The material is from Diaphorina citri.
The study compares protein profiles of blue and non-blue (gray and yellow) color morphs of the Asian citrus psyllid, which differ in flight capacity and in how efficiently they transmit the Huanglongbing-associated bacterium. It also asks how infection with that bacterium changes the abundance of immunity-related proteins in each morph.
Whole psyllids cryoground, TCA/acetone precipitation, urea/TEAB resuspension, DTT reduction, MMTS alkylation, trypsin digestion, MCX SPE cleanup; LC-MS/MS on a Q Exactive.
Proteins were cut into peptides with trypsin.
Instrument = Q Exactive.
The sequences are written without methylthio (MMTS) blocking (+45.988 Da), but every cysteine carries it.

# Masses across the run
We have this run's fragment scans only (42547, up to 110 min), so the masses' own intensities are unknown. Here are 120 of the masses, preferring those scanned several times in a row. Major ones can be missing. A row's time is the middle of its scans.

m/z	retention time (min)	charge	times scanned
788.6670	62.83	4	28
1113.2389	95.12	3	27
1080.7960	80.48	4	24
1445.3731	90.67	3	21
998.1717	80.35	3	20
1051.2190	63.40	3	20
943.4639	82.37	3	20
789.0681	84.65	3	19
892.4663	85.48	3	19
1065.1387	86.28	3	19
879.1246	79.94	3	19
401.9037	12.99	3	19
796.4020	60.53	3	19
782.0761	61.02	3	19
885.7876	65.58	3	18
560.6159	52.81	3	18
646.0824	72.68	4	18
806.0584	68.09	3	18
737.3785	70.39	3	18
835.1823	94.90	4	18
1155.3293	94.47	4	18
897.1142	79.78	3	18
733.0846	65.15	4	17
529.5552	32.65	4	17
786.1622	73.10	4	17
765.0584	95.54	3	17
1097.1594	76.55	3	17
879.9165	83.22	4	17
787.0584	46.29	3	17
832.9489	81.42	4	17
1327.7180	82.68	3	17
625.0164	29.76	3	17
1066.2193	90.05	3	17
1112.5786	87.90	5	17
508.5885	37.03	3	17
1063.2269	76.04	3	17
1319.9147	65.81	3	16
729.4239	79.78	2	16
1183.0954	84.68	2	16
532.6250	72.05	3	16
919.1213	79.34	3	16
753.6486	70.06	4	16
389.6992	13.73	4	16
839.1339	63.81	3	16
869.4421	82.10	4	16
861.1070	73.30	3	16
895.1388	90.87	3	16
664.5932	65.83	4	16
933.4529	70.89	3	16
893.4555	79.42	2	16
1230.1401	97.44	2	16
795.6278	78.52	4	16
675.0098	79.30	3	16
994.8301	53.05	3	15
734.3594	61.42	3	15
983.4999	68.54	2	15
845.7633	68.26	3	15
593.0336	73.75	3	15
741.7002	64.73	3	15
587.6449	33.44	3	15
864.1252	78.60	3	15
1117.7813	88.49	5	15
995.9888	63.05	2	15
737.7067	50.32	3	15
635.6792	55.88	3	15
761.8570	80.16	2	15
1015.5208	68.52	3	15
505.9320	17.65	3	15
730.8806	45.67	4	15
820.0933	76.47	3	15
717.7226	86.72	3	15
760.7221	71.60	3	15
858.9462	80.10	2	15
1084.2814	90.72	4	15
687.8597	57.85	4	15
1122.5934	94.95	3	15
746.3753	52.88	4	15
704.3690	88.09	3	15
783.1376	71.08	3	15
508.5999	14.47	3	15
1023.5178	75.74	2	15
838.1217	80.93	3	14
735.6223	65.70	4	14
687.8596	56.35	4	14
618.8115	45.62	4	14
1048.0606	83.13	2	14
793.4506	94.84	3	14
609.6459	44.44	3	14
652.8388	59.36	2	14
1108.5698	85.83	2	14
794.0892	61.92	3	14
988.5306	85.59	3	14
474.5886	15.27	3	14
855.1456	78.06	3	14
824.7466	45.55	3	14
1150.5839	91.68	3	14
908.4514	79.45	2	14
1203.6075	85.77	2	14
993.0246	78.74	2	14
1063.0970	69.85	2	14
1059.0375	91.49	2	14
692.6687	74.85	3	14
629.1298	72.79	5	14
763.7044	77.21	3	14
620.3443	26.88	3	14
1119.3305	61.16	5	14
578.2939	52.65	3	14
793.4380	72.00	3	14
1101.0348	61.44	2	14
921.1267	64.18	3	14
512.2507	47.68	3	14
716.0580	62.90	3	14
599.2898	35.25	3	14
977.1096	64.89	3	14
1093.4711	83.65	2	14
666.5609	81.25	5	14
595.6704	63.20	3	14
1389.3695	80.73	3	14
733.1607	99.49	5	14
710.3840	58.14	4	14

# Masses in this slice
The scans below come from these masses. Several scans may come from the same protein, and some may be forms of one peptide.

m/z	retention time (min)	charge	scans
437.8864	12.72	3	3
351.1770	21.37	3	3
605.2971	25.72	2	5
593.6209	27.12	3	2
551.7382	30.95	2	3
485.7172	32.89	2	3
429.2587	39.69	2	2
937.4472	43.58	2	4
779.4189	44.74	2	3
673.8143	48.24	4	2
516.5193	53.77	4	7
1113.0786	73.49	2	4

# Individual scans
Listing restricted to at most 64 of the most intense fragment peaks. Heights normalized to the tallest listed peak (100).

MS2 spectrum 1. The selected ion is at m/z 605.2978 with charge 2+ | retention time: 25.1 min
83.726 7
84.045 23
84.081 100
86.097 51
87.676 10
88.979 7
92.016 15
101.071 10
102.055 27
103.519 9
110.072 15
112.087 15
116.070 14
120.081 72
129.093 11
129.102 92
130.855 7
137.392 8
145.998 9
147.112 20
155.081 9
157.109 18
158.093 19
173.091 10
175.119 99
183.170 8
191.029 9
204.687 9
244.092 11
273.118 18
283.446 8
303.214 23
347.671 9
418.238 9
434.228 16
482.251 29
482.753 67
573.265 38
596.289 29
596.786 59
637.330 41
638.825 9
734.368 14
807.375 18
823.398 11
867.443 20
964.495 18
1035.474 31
Plausible peptides:
1) RTEADSFLDR (confidence 90%)
Peak annotations:
ion	m/z
y1	175.119
immonium F	120.081
parent-17(2+)	596.786
immonium L/I	86.097
y5	637.330
b5	573.265
b9	1035.474
parent-18(2+)	596.289
immonium E	102.055
immonium E-18	84.045
y1-17	158.093
b7	807.375
y1-18	157.109
y2-17	273.118
immonium R-17	112.087
y7	823.398

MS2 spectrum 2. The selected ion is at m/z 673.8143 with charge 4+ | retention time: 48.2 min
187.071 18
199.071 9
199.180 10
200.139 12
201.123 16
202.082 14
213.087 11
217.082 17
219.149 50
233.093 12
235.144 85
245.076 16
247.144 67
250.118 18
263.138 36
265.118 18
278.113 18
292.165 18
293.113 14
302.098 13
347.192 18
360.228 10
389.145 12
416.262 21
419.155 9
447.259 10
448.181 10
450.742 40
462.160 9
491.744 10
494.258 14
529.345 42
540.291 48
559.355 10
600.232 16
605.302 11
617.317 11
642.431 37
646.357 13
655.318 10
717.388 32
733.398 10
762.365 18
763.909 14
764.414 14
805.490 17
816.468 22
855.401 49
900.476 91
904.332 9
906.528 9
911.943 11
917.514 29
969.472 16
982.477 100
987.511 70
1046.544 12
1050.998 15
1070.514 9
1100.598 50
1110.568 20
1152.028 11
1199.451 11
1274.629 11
Plausible peptides:
1) VYESNYNIGESYYKPMVDHLDR (confidence 90%)
Peak annotations:
ion	m/z
y8	982.477
a2	235.144
y14(2+)	855.401
y4	540.291
b2	263.138
y9	1110.568
y12(2+)	762.365
y15(2+)	911.943
y5	655.318
y8(2+)	491.744

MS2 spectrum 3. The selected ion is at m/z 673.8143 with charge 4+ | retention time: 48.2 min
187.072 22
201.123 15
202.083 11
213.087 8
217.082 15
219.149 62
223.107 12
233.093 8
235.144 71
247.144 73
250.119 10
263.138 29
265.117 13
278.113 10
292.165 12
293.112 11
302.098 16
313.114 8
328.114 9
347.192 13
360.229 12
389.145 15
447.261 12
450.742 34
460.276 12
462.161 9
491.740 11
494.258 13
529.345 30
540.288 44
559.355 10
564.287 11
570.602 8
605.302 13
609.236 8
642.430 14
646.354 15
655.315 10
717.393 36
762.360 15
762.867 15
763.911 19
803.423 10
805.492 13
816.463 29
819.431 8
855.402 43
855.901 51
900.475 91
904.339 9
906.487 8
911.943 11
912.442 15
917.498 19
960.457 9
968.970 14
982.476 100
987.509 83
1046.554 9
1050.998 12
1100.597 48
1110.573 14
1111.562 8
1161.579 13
The same precursor as scan 2 and at about the same time. The peaks in common include scan 2's y4, y5, y8, y8(2+), y9, y12(2+), y14(2+) and y15(2+).
Plausible peptides:
1) VYESNYNIGESYYKPMVDHLDR (confidence 90%)
Peak annotations:
ion	m/z
y8	982.476
a2	235.144
y14(2+) isotope	855.901
y4	540.288
y14(2+)	855.402
b2	263.138
y12(2+) isotope	762.867
y15(2+) isotope	912.442
y12(2+)	762.360
y16(2+)	968.970
y9	1110.573
y8(2+)	491.740
y15(2+)	911.943
y5	655.315
y16-17(2+)	960.457
y14(3+)	570.602

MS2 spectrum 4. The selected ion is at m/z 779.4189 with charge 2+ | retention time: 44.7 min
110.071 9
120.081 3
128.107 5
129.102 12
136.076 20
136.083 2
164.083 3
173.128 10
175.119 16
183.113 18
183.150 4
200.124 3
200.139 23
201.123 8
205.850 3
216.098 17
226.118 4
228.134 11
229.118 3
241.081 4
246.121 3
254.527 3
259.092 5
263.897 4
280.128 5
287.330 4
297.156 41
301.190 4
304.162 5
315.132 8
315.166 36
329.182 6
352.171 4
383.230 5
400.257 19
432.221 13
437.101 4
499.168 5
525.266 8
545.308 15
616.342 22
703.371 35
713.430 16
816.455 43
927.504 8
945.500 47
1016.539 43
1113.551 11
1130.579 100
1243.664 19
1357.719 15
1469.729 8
Plausible peptides:
1) VTNINAELSAIQER (confidence 99%)
Peak annotations:
ion	m/z
y10	1130.579
y8	945.500
y9	1016.539
y7	816.455
b3-18	297.156
b3	315.166
y6	703.371
int. NI-28	200.139
y5	616.342
y11	1243.664
b2-18	183.113
int. TN	216.098
y1	175.119
y12	1357.719
y4	545.308
y3	432.221
int. NI	228.134
y10-17	1113.551
a2	173.128
b5-17	525.266
b2	201.123
int. NAE	315.132
int. TNI	329.182
y2	304.162

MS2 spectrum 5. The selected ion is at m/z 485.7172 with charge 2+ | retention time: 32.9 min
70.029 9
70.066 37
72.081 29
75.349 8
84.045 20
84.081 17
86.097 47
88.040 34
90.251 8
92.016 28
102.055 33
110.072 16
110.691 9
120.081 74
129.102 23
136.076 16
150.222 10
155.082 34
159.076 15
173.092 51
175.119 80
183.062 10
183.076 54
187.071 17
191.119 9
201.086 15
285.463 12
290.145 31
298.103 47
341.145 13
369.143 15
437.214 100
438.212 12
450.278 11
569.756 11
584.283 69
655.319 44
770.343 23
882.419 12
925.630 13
Plausible peptides:
1) EADAFFDR (confidence 99%)
Peak annotations:
ion	m/z
y3	437.214
y1	175.119
immonium F	120.081
y4	584.283
b2-18	183.076
a2	173.092
b3-18	298.103
y5	655.319
immonium D	88.040
a1	102.055
y2	290.145
y6	770.343
immonium E-18	84.045
int. AD	187.071
int. AD-28	159.076
b4-18	369.143
b2	201.086

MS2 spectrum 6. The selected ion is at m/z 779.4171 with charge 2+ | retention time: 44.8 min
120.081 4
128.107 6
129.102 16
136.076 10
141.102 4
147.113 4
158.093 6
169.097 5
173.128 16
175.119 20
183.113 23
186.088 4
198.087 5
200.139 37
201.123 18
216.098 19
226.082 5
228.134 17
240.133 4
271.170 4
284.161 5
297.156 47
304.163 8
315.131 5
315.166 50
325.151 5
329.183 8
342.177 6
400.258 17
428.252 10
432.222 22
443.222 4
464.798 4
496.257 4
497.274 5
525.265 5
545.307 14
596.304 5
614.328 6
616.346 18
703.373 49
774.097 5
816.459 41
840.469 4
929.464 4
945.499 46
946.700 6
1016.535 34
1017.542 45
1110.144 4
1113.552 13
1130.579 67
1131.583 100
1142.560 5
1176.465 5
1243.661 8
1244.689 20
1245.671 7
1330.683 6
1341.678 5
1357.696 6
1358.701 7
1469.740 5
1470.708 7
Same precursor as scan 4 and at about the same time. Recurring here: that scan's y5, y6, y7, y8, y9, y10, y11 and y12.
Plausible peptides:
1) VTNINAELSAIQER (confidence 99%)
Peak annotations:
ion	m/z
y10	1130.579
b3	315.166
y6	703.373
b3-18	297.156
y8	945.499
y7	816.459
int. NI-28	200.139
y9	1016.535
b2-18	183.113
y3	432.222
y1	175.119
int. TN	216.098
b2	201.123
y5	616.346
int. NI	228.134
a4	400.258
a2	173.128
y4	545.307
y10-17	1113.552
b4	428.252
int. TNI	329.183
y11	1243.661
y2	304.163
y12 isotope	1358.701
y12	1357.696
y1-17	158.093
int. NIN	342.177
int. TN-18	198.087
b6-17	596.304
b5-17	525.265
int. NAE	315.131
int. NA	186.088
int. TNIN	443.222

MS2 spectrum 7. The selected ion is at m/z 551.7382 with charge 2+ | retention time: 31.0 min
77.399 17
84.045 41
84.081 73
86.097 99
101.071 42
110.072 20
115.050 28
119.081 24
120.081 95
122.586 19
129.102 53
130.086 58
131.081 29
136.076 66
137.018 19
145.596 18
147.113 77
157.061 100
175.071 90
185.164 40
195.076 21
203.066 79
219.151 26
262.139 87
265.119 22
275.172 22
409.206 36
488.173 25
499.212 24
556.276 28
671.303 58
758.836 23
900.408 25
Plausible peptides:
1) SDTQDFFDK (confidence 99%)
Peak annotations:
ion	m/z
immonium F	120.081
a2	175.071
y2	262.139
b2	203.066
y1	147.113
immonium K-17	84.081
y1-17	130.086
y5	671.303
y1-18	129.102
immonium Q	101.071
immonium Q-17	84.045
y3	409.206
y4	556.276
y7	900.408
y8-18(2+)	499.212

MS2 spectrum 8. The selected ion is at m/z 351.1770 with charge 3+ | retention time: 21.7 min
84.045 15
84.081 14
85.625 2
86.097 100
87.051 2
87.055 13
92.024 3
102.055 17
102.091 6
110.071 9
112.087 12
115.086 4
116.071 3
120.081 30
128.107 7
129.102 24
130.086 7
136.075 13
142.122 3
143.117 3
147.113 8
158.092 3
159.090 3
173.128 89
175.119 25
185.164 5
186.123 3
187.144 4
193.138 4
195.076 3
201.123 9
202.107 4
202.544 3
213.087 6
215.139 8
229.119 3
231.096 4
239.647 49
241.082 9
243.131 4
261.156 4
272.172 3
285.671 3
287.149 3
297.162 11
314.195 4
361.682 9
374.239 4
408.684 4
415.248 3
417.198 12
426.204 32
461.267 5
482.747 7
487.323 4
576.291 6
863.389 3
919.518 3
Plausible peptides:
1) SLEEDFRR (confidence 99%)
Peak annotations:
ion	m/z
immonium L/I	86.097
a2	173.128
y3(2+)	239.647
y6(2+)	426.204
immonium F	120.081
y1	175.119
immonium E	102.055
immonium E-18	84.045
immonium R-17	112.087
y6-18(2+)	417.198
y4(2+)	297.162
b2	201.123
y5(2+)	361.682
int. LE-28	215.139
y7(2+)	482.747
y4-17	576.291
y3-17	461.267
int. LE	243.131
y2-17	314.195
y1-17	158.092

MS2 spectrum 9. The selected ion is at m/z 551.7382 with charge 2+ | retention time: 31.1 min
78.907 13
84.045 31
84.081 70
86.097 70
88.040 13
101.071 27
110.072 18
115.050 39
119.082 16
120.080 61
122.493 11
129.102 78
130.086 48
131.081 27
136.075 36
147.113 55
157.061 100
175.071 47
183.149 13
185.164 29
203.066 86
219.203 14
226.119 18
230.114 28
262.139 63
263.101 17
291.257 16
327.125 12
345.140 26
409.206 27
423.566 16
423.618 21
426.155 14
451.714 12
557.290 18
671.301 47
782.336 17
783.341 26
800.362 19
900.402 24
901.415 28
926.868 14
The same precursor as scan 7 and at about the same time. Shared peaks include scan 7's b2, y1, y2, y3, y5 and y7.
Plausible peptides:
1) SDTQDFFDK (confidence 99%)
Peak annotations:
ion	m/z
b2	203.066
y1-18	129.102
immonium K-17	84.081
y2	262.139
immonium F	120.080
y1	147.113
y1-17	130.086
a2	175.071
y5	671.301
immonium Q-17	84.045
y3	409.206
immonium Q	101.071
int. DTQ	345.140
y7	900.402
y6-17	782.336
immonium D	88.040

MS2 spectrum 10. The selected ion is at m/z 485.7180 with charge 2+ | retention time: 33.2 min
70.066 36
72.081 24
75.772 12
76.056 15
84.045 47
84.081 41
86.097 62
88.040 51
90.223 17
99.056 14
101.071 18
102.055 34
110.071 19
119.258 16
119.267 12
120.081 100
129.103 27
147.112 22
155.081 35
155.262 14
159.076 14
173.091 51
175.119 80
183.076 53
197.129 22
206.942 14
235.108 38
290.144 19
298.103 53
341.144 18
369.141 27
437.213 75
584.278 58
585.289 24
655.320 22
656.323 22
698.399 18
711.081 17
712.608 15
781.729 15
The same precursor as scan 5 and at about the same time. Recurring here: scan 5's y1, y2, y3, y4 and y5.
Plausible peptides:
1) EADAFFDR (confidence 99%)
Peak annotations:
ion	m/z
immonium F	120.081
y1	175.119
y3	437.213
y4	584.278
b2-18	183.076
b3-18	298.103
a2	173.091
immonium D	88.040
immonium E-18	84.045
a1	102.055
b4-18	369.141
y5	655.320
y2	290.144

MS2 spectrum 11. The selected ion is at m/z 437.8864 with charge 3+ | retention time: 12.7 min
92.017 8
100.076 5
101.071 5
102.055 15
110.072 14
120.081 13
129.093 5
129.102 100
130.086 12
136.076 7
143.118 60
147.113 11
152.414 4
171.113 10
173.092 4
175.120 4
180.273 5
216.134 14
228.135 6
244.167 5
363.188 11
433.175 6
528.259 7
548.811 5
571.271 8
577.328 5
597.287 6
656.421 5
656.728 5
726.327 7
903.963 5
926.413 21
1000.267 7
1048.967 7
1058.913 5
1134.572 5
Plausible peptides:
1) AVSKAEESFSEK (confidence 99%)
Peak annotations:
ion	m/z
y1-18	129.102
a2	143.118
y8	926.413
immonium E	102.055
immonium F	120.081
y1-17	130.086
y3	363.188
y1	147.113
b2	171.113
y10(2+)	571.271
y6	726.327
y5	597.287
y3-18(2+)	173.092

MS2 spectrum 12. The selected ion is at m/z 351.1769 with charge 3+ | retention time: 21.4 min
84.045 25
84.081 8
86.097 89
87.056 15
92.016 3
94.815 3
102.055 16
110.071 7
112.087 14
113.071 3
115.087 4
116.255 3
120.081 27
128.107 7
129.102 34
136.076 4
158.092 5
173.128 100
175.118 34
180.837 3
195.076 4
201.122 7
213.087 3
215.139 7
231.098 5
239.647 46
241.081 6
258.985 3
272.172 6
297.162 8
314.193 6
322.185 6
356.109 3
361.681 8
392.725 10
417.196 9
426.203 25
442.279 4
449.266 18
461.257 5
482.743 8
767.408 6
The same precursor as scan 8 and at about the same time. Shared peaks include scan 8's b2, y1, y3(2+), y4(2+), y5(2+), y6(2+) and y7(2+).
Plausible peptides:
1) SLEEDFRR (confidence 99%)
Peak annotations:
ion	m/z
a2	173.128
immonium L/I	86.097
y3(2+)	239.647
y1	175.118
immonium F	120.081
immonium E-18	84.045
y6(2+)	426.203
immonium E	102.055
immonium R-17	112.087
y6-18(2+)	417.196
y7(2+)	482.743
y4(2+)	297.162
y5(2+)	361.681
b2	201.122
y2-17	314.193
y1-17	158.092
y3-17	461.257

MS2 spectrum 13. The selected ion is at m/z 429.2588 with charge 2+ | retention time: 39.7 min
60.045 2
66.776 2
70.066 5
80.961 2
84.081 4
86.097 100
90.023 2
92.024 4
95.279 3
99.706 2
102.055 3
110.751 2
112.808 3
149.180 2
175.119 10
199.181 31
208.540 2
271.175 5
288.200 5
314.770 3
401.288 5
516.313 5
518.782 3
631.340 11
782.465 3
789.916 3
Plausible peptides:
1) LIDDIIR (confidence 99%)
Peak annotations:
ion	m/z
immonium L/I	86.097
a2	199.181
y5	631.340
y1	175.119
y3	401.288
y2	288.200
y2-17	271.175
y4	516.313

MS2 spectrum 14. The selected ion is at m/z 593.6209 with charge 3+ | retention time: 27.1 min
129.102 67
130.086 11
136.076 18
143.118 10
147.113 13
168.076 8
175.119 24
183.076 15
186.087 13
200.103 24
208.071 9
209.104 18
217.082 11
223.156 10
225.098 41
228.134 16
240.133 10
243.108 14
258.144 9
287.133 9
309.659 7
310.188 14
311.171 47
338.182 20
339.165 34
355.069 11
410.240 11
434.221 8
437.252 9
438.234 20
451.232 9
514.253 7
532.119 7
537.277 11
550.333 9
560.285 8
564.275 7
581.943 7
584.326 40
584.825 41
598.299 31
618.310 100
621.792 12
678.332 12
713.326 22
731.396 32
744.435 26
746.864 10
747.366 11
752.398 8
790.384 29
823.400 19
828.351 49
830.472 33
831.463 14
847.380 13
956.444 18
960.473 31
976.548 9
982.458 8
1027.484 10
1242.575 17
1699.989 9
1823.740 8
Plausible peptides:
1) AQSHLSQAKDDFFER (confidence 99%)
Peak annotations:
ion	m/z
y6	828.351
y4	598.299
y13(2+)	790.384
b2	200.103
y1	175.119
y5	713.326
int. SHL	338.182
b8	823.400
y7	956.444
y10	1242.575
b2-17	183.076
y10(2+)	621.792
y11(2+)	678.332
b5	537.277
y12(2+) isotope	747.366
y12(2+)	746.864
y8	1027.484
b3	287.133
y3	451.232

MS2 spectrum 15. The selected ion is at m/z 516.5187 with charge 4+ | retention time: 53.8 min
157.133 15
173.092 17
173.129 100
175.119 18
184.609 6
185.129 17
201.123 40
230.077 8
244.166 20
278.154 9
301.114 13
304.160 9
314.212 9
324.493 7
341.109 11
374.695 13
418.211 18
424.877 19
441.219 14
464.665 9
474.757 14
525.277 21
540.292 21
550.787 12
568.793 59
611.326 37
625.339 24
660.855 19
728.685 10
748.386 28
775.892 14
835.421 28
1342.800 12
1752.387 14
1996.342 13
Plausible peptides:
1) SLLAENDALSTLSHAVHER (confidence 99%)
Peak annotations:
ion	m/z
a2	173.129
y10(2+)	568.793
b2	201.123
y5	611.326
y6	748.386
y7	835.421
y11(2+)	625.339
y4	540.292
y9(2+)	525.277
y12(2+)	660.855
y7(2+)	418.211
y1	175.119
int. LA	185.129
int. LA-28	157.133
y8(2+)	474.757
y3	441.219
y6(2+)	374.695
int. NDA	301.114
b3	314.212
y2	304.160
int. ND	230.077

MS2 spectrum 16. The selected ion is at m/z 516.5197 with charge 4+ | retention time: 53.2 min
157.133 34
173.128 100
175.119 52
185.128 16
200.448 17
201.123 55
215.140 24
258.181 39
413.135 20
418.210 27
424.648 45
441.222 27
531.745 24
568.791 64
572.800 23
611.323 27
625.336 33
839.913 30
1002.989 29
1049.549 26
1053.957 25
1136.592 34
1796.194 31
The same precursor as scan 15. Shared peaks include scan 15's b2, y1, y3, y5, y7(2+), y10(2+) and y11(2+).
Plausible peptides:
1) SLLAENDALSTLSHAVHER (confidence 99%)
Peak annotations:
ion	m/z
a2	173.128
y10(2+)	568.791
b2	201.123
y1	175.119
int. LA-28	157.133
y10	1136.592
y11(2+)	625.336
y15(2+)	839.913
y3	441.222
y5	611.323
y7(2+)	418.210
y9	1049.549
int. TL	215.140
int. LA	185.128

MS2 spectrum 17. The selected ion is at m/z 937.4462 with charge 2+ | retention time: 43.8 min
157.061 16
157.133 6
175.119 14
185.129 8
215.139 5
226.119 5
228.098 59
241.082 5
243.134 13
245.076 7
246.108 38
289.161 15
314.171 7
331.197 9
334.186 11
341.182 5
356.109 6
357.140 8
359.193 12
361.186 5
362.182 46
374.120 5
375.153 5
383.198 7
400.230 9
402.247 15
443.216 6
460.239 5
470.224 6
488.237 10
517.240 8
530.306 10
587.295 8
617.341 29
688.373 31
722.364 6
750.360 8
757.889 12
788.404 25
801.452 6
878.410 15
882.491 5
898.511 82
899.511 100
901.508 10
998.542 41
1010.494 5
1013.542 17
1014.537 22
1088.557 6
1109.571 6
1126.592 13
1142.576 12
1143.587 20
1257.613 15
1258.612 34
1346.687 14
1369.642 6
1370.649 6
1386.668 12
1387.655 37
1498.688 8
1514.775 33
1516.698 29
Plausible peptides:
1) SSALEEDEDPIASQLNR (confidence 99%)
Peak annotations:
ion	m/z
y8	898.511
b3-18	228.098
b3	246.108
y6	688.373
y5	617.341
y9	1013.542
b2-18	157.061
y11	1257.613
y2	289.161
y3	402.247
y1	175.119
b4	359.193
y10	1142.576
y12	1386.668
b5	488.237
y4	530.306
a4	331.197
y13-17	1498.688
int. ALE	314.171
int. ALEE	443.216
y12-17 isotope	1370.649
b5-18	470.224
y12-17	1369.642
y7	801.452
int. EED-18	356.109
int. EED	374.120
b4-18	341.182
a5	460.239

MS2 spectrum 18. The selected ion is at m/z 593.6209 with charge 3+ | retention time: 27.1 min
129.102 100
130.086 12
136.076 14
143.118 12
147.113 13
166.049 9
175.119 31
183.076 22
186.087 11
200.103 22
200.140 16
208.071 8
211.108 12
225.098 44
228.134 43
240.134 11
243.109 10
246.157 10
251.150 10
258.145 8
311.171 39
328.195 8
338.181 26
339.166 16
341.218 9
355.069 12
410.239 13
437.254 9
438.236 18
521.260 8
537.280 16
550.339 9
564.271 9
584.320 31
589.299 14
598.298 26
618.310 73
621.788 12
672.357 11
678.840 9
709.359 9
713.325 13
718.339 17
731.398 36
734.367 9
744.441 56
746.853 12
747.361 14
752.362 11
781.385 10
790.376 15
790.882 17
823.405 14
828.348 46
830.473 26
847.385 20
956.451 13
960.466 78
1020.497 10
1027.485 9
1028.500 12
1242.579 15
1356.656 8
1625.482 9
The same precursor as scan 14 and at about the same time. Shared peaks include that scan's y5, y6, y7, y8, y10, y10(2+), y12(2+) and y13(2+).
Plausible peptides:
1) AQSHLSQAKDDFFER (confidence 99%)
Peak annotations:
ion	m/z
y6	828.348
y1	175.119
y4	598.298
int. SHL	338.181
b2-17	183.076
b2	200.103
y13(2+) isotope	790.882
b5	537.280
y10	1242.579
y13(2+)	790.376
y12(2+) isotope	747.361
b8	823.405
y7	956.451
y5	713.325
y12(2+)	746.853
y10(2+)	621.788
b7	752.362
y13-18(2+)	781.385
y8	1027.485
b7-18	734.367
int. QAK	328.195

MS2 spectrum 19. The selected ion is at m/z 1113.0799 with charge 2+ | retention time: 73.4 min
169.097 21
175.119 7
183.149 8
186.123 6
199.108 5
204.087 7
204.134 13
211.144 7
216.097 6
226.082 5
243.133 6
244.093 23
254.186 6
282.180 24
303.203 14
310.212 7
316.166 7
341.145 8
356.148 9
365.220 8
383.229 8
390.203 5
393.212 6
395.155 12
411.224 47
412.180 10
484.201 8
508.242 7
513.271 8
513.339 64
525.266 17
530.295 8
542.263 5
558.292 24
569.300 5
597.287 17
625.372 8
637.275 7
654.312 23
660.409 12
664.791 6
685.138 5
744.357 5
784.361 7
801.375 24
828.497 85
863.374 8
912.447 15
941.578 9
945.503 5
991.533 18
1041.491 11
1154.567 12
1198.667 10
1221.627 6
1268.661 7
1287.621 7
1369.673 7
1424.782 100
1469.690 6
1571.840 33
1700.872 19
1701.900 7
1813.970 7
Plausible peptides:
1) NEPALEFPEEQLPAFPIVGK (confidence 99%)
Peak annotations:
ion	m/z
y13	1424.782
y8	828.497
y5	513.339
int. EPAL	411.224
y14	1571.840
b7	801.375
int. PAL	282.180
int. PALEF	558.292
b6	654.312
b2	244.093
int. PA	169.097
y15	1700.872
y18(2+)	991.533
b5	525.266
int. PEEQL	597.287
y3	303.203
y2	204.134
y6	660.409
b4-17	395.155
b4	412.180
y11	1198.667
y9	941.578
int. PEE	356.148
int. PEEQ	484.201
b3	341.145
int. PAFPIV	625.372
int. LP-28	183.149
b6-17	637.275
b5-17	508.242
int. PAF	316.166
b7-17	784.361
int. LP	211.144
int. PIV	310.212
y16	1813.970
a2	216.097
int. LE	243.133
y2-18	186.123
int. LEF	390.203
b2-18	226.082

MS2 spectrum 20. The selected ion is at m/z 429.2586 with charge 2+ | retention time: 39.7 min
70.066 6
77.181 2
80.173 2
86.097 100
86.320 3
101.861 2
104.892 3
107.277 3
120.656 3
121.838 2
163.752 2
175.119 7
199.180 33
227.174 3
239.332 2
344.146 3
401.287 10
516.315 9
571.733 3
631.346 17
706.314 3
The same precursor as scan 13 and at about the same time. Recurring here: that scan's y1, y3, y4 and y5.
Plausible peptides:
1) LIDDIIR (confidence 95%)
Peak annotations:
ion	m/z
immonium L/I	86.097
a2	199.180
y5	631.346
y3	401.287
y4	516.315
y1	175.119
int. IDD	344.146
b2	227.174

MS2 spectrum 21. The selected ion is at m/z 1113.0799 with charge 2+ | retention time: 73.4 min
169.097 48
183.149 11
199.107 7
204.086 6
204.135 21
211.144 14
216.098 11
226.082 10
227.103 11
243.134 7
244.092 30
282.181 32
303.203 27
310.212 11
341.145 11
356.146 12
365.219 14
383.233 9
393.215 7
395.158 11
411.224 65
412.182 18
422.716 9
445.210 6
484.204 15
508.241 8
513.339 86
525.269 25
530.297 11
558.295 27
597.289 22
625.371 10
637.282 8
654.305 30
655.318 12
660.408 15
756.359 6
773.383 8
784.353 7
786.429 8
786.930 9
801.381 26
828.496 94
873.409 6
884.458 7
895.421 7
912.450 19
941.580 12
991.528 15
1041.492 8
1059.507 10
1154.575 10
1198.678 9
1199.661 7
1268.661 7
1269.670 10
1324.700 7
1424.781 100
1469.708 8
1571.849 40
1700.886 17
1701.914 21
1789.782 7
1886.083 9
The same precursor as scan 19 and at about the same time. The peaks in common include scan 19's y6, y8, y9, y11, y13, y14, y15 and y18(2+).
Plausible peptides:
1) NEPALEFPEEQLPAFPIVGK (confidence 99%)
Peak annotations:
ion	m/z
y13	1424.781
y8	828.496
y5	513.339
int. EPAL	411.224
int. PA	169.097
y14	1571.849
int. PAL	282.181
b6	654.305
b2	244.092
int. PALEF	558.295
y3	303.203
b7	801.381
b5	525.269
int. PEEQL	597.289
y2	204.135
b4	412.182
y15	1700.886
y6	660.408
int. PEEQ	484.204
y18(2+)	991.528
int. LP	211.144
int. PEE	356.146
y9	941.580
int. EP	227.103
b4-17	395.158
b3	341.145
int. LP-28	183.149
int. PIV	310.212
a2	216.098
int. PAFPIV	625.371
b2-18	226.082
y14(2+) isotope	786.930
y11	1198.678
b5-17	508.241
y14(2+)	786.429
b6-17	637.282
a7	773.383
int. EP-28	199.107
int. LE	243.134
b7-17	784.353

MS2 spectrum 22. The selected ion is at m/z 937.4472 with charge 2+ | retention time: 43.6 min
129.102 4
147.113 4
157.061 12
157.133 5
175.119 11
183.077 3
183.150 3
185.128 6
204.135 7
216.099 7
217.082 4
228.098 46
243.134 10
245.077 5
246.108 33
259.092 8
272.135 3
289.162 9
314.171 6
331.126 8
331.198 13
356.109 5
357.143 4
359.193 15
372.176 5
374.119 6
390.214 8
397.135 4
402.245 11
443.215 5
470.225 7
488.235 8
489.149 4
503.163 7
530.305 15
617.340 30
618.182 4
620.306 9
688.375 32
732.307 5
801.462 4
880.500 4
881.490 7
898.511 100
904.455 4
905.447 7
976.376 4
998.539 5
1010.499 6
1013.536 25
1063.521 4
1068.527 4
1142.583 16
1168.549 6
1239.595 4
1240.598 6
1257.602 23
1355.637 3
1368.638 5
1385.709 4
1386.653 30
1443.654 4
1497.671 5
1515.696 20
Same precursor as scan 17 and at about the same time. Recurring here: that scan's y5, y6, y7, y8, y9, y10, y11 and y12.
Plausible peptides:
1) SSALEEDEDPIASQLNR (confidence 99%)
Peak annotations:
ion	m/z
y8	898.511
b3-18	228.098
b3	246.108
y6	688.375
y12	1386.653
y5	617.340
y9	1013.536
y11	1257.602
y13	1515.696
y10	1142.583
y4	530.305
b4	359.193
a4	331.198
b2-18	157.061
y1	175.119
y3	402.245
int. LE	243.134
y2	289.162
y11-18(2+)	620.306
b5	488.235
int. EE	259.092
y8-17	881.490
int. EEDE	503.163
b5-18	470.225
int. SQ	216.099
int. AL	185.128
int. ALE	314.171
int. EED	374.119
int. AL-28	157.133
y12-18	1368.638
b7	732.307
int. ED	245.077
int. LEE	372.176
y13-18	1497.671
int. EED-18	356.109
int. ALEE	443.215
y8-18	880.500
b9	976.376
y7	801.462
int. EDED	489.149
int. ED-28	217.082
y11-18	1239.595
y2-17	272.135

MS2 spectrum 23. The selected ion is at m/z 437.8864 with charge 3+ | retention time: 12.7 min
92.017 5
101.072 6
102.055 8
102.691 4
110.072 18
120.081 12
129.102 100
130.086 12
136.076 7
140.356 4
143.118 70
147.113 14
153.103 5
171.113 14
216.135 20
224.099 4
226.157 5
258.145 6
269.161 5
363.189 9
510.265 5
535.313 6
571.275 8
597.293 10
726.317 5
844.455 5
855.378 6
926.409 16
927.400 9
Same precursor as scan 11 and at about the same time. Shared peaks include that scan's b2, y1, y3, y5, y6, y8 and y10(2+).
Plausible peptides:
1) AVSKAEESFSEK (confidence 99%)
Peak annotations:
ion	m/z
y1-18	129.102
a2	143.118
int. SK	216.135
y8	926.409
b2	171.113
y1	147.113
y1-17	130.086
immonium F	120.081
y5	597.293
y3	363.189
y10(2+)	571.275
immonium E	102.055
b3	258.145
y7	855.378
y4	510.265
y6	726.317
b2-18	153.103

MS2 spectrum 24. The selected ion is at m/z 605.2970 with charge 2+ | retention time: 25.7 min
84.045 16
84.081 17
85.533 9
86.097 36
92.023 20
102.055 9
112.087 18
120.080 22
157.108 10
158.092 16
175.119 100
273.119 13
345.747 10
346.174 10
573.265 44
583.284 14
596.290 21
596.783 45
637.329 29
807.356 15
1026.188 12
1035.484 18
Same precursor as scan 1. Recurring here: scan 1's b5, b7, b9, y1 and y5.
Plausible peptides:
1) RTEADSFLDR (confidence 90%)
Peak annotations:
ion	m/z
y1	175.119
parent-17(2+)	596.783
b5	573.265
immonium L/I	86.097
y5	637.329
immonium F	120.080
parent-18(2+)	596.290
b9	1035.484
immonium R-17	112.087
y1-17	158.092
immonium E-18	84.045
b7	807.356
y2-17	273.119
y1-18	157.108
immonium E	102.055

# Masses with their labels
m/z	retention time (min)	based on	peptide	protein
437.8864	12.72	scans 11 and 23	AVSKAEESFSEK	Uncharacterized protein LOC103508110 isoform X1 (A0A3Q0IR07)
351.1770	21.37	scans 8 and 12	SLEEDFRR	Uncharacterized protein LOC103508110 isoform X1 (A0A3Q0IR07)
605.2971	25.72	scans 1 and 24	RTEADSFLDR	Uncharacterized protein LOC103508110 isoform X1 (A0A3Q0IR07)
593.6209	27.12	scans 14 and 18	AQSHLSQAKDDFFER	Uncharacterized protein LOC103508110 isoform X1 (A0A3Q0IR07)
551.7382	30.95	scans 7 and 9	SDTQDFFDK	Uncharacterized protein LOC103508110 isoform X1 (A0A3Q0IR07)
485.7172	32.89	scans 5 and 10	EADAFFDR	Uncharacterized protein LOC103508110 isoform X1 (A0A3Q0IR07)
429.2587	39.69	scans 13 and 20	LIDDIIR	Uncharacterized protein LOC103508110 isoform X1 (A0A3Q0IR07)
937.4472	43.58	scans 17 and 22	SSALEEDEDPIASQLNR	Uncharacterized protein LOC103508110 isoform X1 (A0A3Q0IR07)
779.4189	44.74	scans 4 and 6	VTNINAELSAIQER	Uncharacterized protein LOC103508110 isoform X1 (A0A3Q0IR07)
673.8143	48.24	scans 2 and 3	VYESNYNIGESYYKPMVDHLDR	Uncharacterized protein LOC103508110 isoform X1 (A0A3Q0IR07)
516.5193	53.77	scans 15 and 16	SLLAENDALSTLSHAVHER	Uncharacterized protein LOC103508110 isoform X1 (A0A3Q0IR07)
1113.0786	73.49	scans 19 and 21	NEPALEFPEEQLPAFPIVGK	Uncharacterized protein LOC103508110 isoform X1 (A0A3Q0IR07)

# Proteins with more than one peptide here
- Scans 1, 2, 3, 4, 5, 6, 7, 8, 9, 10, 11, 12, 13, 14, 15, 16, 17, 18, 19, 20, 21, 22, 23 and 24: 12 peptides of Uncharacterized protein LOC103508110 isoform X1 (LOC103508110, A0A3Q0IR07). These scans cover residues 67-88, 110-117, 124-138, 145-152, 156-165, 172-192, 211-227, 281-287, 290-309, 343-356 and 369-387 of its 459 residues.